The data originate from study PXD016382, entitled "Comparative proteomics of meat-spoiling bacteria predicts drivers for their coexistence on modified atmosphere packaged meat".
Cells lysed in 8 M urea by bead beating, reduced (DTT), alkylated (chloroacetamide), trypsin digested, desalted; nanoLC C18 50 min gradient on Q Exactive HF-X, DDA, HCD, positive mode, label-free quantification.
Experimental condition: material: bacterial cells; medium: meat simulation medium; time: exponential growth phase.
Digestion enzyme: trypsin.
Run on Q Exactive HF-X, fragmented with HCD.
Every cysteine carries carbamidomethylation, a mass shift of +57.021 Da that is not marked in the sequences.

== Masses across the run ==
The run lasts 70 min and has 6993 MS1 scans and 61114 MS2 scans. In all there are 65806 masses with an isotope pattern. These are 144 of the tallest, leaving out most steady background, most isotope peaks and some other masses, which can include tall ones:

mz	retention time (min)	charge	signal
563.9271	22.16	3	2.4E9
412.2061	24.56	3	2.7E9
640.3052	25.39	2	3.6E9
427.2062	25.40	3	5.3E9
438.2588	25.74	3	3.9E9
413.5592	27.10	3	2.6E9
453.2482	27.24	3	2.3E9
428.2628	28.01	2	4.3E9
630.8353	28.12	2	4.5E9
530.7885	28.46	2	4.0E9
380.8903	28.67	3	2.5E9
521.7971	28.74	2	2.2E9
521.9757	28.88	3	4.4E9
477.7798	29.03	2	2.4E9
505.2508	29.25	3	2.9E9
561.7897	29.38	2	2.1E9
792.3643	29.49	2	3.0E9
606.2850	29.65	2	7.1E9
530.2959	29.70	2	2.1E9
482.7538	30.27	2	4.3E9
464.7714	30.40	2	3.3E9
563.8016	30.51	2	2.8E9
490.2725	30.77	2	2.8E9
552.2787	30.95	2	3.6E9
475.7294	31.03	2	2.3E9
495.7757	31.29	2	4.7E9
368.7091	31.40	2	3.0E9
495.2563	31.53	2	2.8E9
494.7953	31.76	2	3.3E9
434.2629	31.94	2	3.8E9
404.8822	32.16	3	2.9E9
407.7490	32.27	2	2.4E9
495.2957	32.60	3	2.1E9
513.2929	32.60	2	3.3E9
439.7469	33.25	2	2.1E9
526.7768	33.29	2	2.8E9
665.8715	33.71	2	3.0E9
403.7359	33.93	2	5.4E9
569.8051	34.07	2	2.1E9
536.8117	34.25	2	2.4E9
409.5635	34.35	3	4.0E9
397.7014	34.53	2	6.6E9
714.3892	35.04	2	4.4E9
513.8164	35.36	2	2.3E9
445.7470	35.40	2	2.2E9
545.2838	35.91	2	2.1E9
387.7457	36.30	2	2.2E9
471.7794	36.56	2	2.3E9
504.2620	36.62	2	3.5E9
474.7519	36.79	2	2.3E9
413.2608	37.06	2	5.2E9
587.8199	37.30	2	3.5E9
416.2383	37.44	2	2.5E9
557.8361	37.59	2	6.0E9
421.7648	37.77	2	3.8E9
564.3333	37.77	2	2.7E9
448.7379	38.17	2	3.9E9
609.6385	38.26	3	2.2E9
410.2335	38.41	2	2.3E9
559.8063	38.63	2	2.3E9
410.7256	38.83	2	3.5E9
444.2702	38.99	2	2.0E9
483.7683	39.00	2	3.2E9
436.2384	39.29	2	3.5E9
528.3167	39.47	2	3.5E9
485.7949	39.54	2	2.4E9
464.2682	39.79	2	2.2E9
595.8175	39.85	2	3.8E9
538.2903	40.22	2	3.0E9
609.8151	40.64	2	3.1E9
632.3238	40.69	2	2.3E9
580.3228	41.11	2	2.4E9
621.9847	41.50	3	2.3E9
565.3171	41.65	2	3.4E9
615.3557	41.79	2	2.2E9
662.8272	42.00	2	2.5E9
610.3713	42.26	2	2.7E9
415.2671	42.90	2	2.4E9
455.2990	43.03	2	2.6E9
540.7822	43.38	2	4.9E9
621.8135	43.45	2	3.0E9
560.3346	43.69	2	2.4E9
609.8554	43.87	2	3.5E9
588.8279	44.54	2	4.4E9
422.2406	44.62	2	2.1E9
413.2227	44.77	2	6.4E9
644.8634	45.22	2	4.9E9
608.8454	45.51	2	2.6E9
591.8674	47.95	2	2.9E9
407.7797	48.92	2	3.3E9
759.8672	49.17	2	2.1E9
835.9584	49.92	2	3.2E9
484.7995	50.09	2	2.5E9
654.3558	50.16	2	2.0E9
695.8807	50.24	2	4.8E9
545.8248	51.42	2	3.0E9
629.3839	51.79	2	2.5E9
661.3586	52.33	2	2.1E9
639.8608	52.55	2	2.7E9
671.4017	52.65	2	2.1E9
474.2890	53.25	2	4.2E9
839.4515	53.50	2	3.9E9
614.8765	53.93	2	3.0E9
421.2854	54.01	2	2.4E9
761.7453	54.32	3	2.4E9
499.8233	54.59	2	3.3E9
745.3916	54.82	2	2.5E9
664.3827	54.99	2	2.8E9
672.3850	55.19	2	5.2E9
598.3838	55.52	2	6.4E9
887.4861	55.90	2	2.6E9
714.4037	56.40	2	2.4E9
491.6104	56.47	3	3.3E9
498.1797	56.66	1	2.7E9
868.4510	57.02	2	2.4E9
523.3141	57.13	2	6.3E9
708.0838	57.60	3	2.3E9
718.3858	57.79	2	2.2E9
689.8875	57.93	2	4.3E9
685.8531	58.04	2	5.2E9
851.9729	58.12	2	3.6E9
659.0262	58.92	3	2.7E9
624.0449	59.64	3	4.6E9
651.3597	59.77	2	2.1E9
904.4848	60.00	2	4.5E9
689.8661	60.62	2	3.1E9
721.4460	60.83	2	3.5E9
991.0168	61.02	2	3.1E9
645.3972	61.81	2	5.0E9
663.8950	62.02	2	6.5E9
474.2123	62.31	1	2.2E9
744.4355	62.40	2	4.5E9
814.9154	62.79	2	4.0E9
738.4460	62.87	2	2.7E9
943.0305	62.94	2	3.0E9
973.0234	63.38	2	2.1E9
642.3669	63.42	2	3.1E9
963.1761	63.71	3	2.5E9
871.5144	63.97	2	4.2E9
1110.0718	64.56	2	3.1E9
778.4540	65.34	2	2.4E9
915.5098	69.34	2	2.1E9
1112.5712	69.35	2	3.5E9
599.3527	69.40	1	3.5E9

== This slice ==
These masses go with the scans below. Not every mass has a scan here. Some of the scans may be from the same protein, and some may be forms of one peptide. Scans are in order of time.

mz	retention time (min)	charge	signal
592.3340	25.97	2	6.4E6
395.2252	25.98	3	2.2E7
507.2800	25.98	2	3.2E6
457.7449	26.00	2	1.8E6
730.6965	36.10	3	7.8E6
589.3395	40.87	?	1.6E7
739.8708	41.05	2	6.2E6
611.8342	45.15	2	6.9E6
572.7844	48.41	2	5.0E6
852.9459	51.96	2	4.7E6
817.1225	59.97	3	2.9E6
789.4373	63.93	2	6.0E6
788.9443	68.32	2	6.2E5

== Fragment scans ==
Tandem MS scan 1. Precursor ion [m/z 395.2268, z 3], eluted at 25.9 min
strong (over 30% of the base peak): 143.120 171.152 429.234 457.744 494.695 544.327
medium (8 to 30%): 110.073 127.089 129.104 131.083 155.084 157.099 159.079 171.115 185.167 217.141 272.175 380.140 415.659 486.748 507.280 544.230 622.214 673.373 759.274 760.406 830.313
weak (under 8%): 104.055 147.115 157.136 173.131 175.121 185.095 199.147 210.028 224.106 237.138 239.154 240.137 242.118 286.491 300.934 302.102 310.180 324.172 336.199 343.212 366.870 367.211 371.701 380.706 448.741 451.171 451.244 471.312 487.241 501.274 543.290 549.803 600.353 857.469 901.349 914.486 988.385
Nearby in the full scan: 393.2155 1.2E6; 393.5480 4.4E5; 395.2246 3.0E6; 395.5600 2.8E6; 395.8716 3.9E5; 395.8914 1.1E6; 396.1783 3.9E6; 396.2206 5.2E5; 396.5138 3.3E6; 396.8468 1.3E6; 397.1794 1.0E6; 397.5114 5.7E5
Fragment assignments:
int GP-CO	127.089
int VG-CO	129.104
a2	143.120
int GP	155.084
int VG	157.099
b2	171.115
y1	175.121
int PS	185.095
int GPS-H2O	224.106
int GPS	242.118
y2	272.175
y7-H2O++	371.701
y7++	380.706
y8++	429.234
y9-H2O++	448.741
y9++	457.744
y10++	507.280
y5	544.327
y6	673.373
y7	760.406
y9	914.486
Interpretation: GIVGPSEGSKPR [99%]
Source protein: Cell division protein FtsK (CKN69_12520, A0A7Z8G4E7)

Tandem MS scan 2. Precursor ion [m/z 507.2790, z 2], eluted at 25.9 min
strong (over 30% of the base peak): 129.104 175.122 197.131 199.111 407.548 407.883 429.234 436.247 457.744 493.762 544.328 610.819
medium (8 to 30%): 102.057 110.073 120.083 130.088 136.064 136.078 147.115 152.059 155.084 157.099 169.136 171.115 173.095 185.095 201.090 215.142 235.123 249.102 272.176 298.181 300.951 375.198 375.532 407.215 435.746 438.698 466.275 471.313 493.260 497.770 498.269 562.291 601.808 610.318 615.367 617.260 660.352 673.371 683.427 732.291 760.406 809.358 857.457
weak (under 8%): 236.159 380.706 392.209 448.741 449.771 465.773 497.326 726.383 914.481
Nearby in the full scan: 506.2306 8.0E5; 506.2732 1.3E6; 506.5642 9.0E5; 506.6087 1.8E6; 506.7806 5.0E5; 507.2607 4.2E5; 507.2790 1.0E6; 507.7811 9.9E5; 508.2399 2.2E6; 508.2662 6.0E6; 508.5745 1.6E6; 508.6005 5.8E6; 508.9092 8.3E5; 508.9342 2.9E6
Against scan 1, this peptide measures about 170.12 Da lighter. The two peak together, so the shorter may have broken off the longer in the ion source. The peaks in common include that scan's y2, y5, y6, y7, y7++, y8++, y9 and y9++.
Fragment assignments:
E immonium	102.057
a2	129.104
b2	157.099
y1	175.122
y2	272.176
y7++	380.706
y8++	429.234
y9-H2O++	448.741
y9++	457.744
p-H2O++	498.269
y5	544.328
y6	673.371
y7	760.406
y8	857.457
y9	914.481
Interpretation: VGPSEGSKPR [99%]
Source protein: Cell division protein FtsK (CKN69_12520, A0A7Z8G4E7)

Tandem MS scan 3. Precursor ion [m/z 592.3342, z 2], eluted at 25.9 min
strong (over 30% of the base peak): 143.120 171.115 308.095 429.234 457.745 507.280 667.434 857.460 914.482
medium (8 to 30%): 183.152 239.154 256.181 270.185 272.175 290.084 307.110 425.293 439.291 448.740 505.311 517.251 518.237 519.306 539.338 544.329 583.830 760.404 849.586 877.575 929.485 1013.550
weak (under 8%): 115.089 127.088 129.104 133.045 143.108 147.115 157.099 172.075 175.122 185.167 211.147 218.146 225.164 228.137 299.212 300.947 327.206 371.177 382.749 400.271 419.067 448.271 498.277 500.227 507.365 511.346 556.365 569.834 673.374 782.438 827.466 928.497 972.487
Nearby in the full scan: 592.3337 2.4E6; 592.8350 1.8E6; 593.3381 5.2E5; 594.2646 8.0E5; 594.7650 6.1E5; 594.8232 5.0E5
Same neutral mass as scan 1, at another charge and at about the same time. The peaks in common include scan 1's y2, y5, y6, y7, y8++, y9, y9++ and y10++.
Fragment assignments:
int VG-CO	129.104
a2	143.120
int VG	157.099
b2	171.115
y1	175.122
b3	270.185
y2	272.175
a4	299.212
b4	327.206
y3	400.271
y8++	429.234
y9-H2O++	448.740
y9++	457.745
y10-H2O++	498.277
y10++	507.280
y5	544.329
y6	673.374
y7	760.404
y8	857.460
y9	914.482
y10	1013.550
Interpretation: GIVGPSEGSKPR [99%]
Source protein: Cell division protein FtsK (CKN69_12520, A0A7Z8G4E7)

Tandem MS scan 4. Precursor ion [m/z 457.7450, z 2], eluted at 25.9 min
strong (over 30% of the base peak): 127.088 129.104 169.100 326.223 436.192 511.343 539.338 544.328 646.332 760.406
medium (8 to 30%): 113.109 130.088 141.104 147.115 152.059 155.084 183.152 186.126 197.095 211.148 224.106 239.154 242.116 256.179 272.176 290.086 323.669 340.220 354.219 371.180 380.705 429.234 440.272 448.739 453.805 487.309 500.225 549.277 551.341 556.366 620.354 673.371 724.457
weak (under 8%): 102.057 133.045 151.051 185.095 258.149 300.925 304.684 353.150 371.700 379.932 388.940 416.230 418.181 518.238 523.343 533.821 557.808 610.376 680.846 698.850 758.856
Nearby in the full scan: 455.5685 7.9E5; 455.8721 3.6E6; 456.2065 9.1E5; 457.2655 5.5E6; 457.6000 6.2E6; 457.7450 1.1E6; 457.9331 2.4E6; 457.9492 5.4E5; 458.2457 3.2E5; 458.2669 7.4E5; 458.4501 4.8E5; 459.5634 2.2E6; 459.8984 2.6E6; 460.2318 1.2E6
Compared with scan 2, this peptide measures about 99.07 Da lighter. The two peak together, so the shorter may have broken off the longer in the ion source. The peaks in common include that scan's y2, y5, y6, y7, y7++ and y8++.
Fragment assignments:
E immonium	102.057
a2	127.088
b2	155.084
b3-H2O	224.106
b3	242.116
y2	272.176
b4-H2O	353.150
y7-H2O++	371.700
y7++	380.705
y8++	429.234
p-H2O++	448.739
y4	487.309
y5	544.328
y6	673.371
y7	760.406
Interpretation: GPSEGSKPR [99%]
Source protein: Cell division protein FtsK (CKN69_12520, A0A7Z8G4E7)

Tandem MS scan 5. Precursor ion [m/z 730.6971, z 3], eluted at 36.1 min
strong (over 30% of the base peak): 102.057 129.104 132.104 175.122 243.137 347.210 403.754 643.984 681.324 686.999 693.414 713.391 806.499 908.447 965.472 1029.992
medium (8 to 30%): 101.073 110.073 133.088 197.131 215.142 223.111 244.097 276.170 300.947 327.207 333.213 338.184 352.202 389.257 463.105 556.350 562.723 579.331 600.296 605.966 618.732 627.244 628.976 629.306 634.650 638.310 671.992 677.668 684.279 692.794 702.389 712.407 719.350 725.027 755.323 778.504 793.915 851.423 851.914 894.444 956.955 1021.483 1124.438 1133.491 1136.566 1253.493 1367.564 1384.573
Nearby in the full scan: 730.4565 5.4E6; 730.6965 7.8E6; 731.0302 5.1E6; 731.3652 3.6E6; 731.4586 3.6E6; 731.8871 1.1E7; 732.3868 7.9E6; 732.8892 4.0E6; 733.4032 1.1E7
Fragment assignments:
Q immonium	101.073
E immonium	102.057
H immonium	110.073
y1	132.104
y2-H2O	243.137
int VNI	327.207
b6++	347.210
int ITH	352.202
b7++	403.754
b5	556.350
y12-NH3++	684.279
y12++	692.794
b6	693.414
p-NH3+++	725.027
a7	778.504
b14++	793.915
b7	806.499
b15++	851.423
b16++	908.447
b17-NH3++	956.955
b17++	965.472
b18-NH3++	1021.483
b18++	1029.992
y12-NH3	1367.564
y12	1384.573
Interpretation: KVNITHLPSQSDHEDNNEI [90%]
Source protein: Cell division protein FtsK (CKN69_12520, A0A7Z8G4E7)

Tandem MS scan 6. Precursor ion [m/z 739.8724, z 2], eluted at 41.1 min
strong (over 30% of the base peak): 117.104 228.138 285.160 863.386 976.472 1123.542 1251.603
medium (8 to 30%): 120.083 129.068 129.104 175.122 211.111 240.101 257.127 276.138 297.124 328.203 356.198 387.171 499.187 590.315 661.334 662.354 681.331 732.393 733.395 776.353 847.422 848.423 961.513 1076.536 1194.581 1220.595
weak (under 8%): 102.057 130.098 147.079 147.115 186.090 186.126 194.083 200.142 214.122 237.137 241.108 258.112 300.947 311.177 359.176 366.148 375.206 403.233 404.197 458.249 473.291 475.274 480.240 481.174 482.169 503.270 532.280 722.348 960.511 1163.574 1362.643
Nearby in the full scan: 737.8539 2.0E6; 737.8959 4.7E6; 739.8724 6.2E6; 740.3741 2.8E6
Fragment assignments:
E immonium	102.057
F immonium	120.083
int GA	129.068
y1	175.122
int QG	186.090
a2	200.142
b2-NH3	211.111
b2	228.138
int QGA	257.127
int GAF	276.138
b3	285.160
a4	328.203
b4	356.198
y3	403.233
int QGAF	404.197
a5	475.274
b5	503.270
y4	532.280
y12-H2O++	681.331
y6	776.353
y7	863.386
y8	976.472
y9	1123.542
y10	1194.581
y11	1251.603
y12-NH3	1362.643
Interpretation: VQGAFISDEEVER [99%]
Source protein: Cell division protein FtsK (CKN69_12520, A0A7Z8G4E7)

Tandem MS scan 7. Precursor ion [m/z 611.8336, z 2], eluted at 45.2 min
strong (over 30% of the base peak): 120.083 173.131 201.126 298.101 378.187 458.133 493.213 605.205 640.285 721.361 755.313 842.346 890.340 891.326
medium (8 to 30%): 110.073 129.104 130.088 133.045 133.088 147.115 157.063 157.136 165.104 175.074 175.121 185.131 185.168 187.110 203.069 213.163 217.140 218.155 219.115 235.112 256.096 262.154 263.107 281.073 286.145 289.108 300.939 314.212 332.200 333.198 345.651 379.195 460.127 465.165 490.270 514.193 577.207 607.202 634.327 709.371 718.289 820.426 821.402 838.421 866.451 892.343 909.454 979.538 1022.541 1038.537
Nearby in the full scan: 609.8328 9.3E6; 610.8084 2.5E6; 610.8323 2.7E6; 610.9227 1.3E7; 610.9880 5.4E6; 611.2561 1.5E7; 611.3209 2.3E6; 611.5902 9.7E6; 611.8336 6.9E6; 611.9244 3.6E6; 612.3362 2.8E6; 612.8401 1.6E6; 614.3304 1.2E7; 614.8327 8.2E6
Fragment assignments:
F immonium	120.083
a2	157.136
y1	175.121
b2	185.131
y2	262.154
b3	332.200
y4	490.270
y6	634.327
y7	721.361
y8	820.426
y10	1038.537
Interpretation: IAFAVSSGIDSR [99%]
Source protein: Cell division protein FtsK (CKN69_12520, A0A7Z8G4E7)
Probably mixed in: CHCFIGDVSDFDCAK/3 at m/z 610.92, with y1 147.115, y2 218.155, b2 298.101, y3 378.187, b3 458.133, y4 493.213, b4 605.205, y5 640.285, b5 718.289, y6 755.313, y7 842.346, b7 890.340

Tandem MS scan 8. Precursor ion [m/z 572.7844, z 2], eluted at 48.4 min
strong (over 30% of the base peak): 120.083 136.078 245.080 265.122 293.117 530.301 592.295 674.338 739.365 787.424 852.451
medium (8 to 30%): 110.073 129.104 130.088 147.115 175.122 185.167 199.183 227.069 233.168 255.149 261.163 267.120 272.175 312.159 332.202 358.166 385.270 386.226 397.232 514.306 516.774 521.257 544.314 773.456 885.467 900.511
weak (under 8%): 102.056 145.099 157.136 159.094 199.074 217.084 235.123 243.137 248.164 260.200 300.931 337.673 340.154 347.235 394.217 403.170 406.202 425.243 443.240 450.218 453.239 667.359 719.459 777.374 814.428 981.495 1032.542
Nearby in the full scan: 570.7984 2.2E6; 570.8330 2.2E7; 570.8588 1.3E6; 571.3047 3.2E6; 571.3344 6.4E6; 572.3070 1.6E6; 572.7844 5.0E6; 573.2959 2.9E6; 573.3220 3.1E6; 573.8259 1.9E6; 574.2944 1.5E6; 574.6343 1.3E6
Fragment assignments:
E immonium	102.056
F immonium	120.083
Y immonium	136.078
y1	175.122
a2	265.122
b2	293.117
int LFA	332.202
b3	406.202
y4	450.218
y5	521.257
y6	592.295
y7	739.365
y8	852.451
y9	981.495
Interpretation: YELFAASGMR [99%]
Source protein: Cell division protein FtsK (CKN69_12520, A0A7Z8G4E7)
Probably mixed in: EDIICELPR/2 at m/z 572.79, with b2 245.080, y2 272.175, b3 358.166, y4 514.306, y5 674.338, y6 787.424, y7 900.511

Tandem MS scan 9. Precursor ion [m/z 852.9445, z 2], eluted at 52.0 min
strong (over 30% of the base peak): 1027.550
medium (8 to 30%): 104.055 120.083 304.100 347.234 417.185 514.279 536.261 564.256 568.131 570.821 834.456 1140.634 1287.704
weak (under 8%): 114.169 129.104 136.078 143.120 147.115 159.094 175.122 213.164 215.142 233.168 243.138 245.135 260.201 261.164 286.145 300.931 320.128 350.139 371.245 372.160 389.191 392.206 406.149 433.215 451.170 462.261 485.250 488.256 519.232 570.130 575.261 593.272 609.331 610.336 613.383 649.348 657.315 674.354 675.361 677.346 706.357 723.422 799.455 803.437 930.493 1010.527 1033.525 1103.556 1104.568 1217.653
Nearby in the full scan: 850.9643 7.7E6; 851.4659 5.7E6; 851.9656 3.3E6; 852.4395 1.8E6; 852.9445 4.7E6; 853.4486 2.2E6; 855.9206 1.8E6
Fragment assignments:
M immonium	104.055
F immonium	120.083
y1	175.122
int LF-CO	233.168
int ML	245.135
int LF	261.164
b3	304.100
y3	371.245
a4	389.191
int MLF	392.206
b4	417.185
y9++	514.279
a5	536.261
b5	564.256
y10++	570.821
y5	613.383
a6	649.348
int PMGENK	657.315
b6	677.346
y7	799.455
y8	930.493
y9-NH3	1010.527
y9	1027.550
y10	1140.634
y11	1287.704
Interpretation: GDMLFLPMGENKPVR at M+1 [99%]
Source protein: Cell division protein FtsK (CKN69_12520, A0A7Z8G4E7)

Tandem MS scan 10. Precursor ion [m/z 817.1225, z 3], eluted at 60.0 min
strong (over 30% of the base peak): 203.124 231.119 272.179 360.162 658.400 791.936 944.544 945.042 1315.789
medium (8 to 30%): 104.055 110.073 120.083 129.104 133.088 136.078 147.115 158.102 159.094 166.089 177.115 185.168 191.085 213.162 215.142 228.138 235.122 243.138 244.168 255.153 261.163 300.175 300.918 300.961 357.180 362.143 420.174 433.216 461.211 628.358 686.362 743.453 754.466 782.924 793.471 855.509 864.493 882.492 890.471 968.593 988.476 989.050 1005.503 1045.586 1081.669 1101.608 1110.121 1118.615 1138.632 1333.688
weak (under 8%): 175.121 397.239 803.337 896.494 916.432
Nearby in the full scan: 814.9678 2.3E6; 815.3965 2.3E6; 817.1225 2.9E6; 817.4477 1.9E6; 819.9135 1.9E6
Fragment assignments:
M immonium	104.055
H immonium	110.073
y1-H2O	129.104
Y immonium	136.078
y1	147.115
a2	203.124
int LT	215.142
int LN	228.138
b2	231.119
int PH	235.122
int EL	243.138
y2	244.168
int ELN	357.180
b3	360.162
y12++	658.400
b6	686.362
y14++	743.453
y7	754.466
y8	855.509
y16++	882.492
y9	968.593
y18++	989.050
y19++	1045.586
y10	1081.669
y20-NH3++	1101.608
y20++	1110.121
y12	1315.789
Interpretation: MVELNVYN(+0.98)GIPHLLTPVVTNPK [95%]
Source protein: Cell division protein FtsK (CKN69_12520, A0A7Z8G4E7)

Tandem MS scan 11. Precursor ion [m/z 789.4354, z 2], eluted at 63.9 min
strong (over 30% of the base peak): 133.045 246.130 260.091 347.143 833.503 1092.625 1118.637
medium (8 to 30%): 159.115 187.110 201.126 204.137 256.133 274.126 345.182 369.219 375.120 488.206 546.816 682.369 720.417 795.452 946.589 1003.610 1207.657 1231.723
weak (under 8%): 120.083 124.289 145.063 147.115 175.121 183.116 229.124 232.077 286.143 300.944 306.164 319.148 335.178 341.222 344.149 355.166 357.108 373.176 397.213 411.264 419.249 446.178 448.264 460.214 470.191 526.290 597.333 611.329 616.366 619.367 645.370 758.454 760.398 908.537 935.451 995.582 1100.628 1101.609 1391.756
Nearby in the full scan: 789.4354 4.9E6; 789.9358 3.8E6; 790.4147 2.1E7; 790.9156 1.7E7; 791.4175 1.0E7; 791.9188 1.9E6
Fragment assignments:
C(cam) immonium	133.045
a2	159.115
y1	175.121
int SI-H2O	183.116
b2	187.110
int SI	201.126
int CI-CO	246.130
int CI	274.126
int IN(+0.98)G	286.143
y2	306.164
a3	319.148
b3	347.143
y3	419.249
int CIN(+0.98)G	446.178
y11++	616.366
y5	619.367
y6	720.417
y7	833.503
y8	946.589
y9	1003.610
y10-H2O	1100.628
y10-NH3	1101.609
y10	1118.637
y11	1231.723
y12	1391.756
Interpretation: SVCIN(+0.98)GIITSILMR [99%]
Source protein: Cell division protein FtsK (CKN69_12520, A0A7Z8G4E7)

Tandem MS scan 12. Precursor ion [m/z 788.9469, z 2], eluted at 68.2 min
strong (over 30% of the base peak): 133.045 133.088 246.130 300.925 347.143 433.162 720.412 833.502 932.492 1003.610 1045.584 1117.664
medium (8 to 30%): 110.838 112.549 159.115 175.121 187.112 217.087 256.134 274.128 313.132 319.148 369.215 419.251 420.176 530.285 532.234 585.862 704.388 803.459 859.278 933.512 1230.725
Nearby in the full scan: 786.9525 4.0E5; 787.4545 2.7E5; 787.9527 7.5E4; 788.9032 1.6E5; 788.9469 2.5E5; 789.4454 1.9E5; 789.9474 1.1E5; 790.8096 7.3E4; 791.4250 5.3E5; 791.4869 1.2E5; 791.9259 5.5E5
Against scan 11, the neutral mass is about 0.98 Da lighter. The peaks in common include scan 11's b2, b3, y1, y3, y6, y7 and y9. Shifted by that mass: scan 11's y10 to 1117.664, y11 to 1230.725.
Fragment assignments:
C(cam) immonium	133.045
a2	159.115
y1	175.121
b2	187.112
a3	319.148
b3	347.143
y3	419.251
y6	720.412
y7	833.502
y9	1003.610
y10	1117.664
y11	1230.725
Interpretation: SVCINGIITSILMR [90%]
Source protein: Cell division protein FtsK (CKN69_12520, A0A7Z8G4E7)
Probably mixed in: DTTDVIEVMEAVVR/2 at m/z 788.91, with b2 217.087, b4 433.162, b5 532.234, y6 704.388, y7 803.459, y8 932.492, y9 1045.584

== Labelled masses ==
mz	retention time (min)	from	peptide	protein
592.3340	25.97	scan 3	GIVGPSEGSKPR	Cell division protein FtsK (A0A7Z8G4E7)
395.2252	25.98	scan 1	GIVGPSEGSKPR	Cell division protein FtsK (A0A7Z8G4E7)
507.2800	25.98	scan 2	VGPSEGSKPR	Cell division protein FtsK (A0A7Z8G4E7)
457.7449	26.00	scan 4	GPSEGSKPR	Cell division protein FtsK (A0A7Z8G4E7)
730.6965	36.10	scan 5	KVNITHLPSQSDHEDNNEI	Cell division protein FtsK (A0A7Z8G4E7)
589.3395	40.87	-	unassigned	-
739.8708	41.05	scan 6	VQGAFISDEEVER	Cell division protein FtsK (A0A7Z8G4E7)
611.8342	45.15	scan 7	IAFAVSSGIDSR	Cell division protein FtsK (A0A7Z8G4E7)
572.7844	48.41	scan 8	YELFAASGMR	Cell division protein FtsK (A0A7Z8G4E7)
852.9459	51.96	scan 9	GDMLFLPMGENKPVR at M+1	Cell division protein FtsK (A0A7Z8G4E7)
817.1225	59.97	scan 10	MVELNVYN(+0.98)GIPHLLTPVVTNPK	Cell division protein FtsK (A0A7Z8G4E7)
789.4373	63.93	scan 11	SVCIN(+0.98)GIITSILMR	Cell division protein FtsK (A0A7Z8G4E7)
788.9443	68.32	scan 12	SVCINGIITSILMR	Cell division protein FtsK (A0A7Z8G4E7)

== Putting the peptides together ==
- Scans 1, 2, 3, 4, 5, 6, 7, 8, 9, 10, 11 and 12: 10 peptides of Cell division protein FtsK (CKN69_12520, A0A7Z8G4E7). These scans cover residues 462-475, 490-511, 528-537, 623-634, 649-676 and 751-781 of its 781 residues.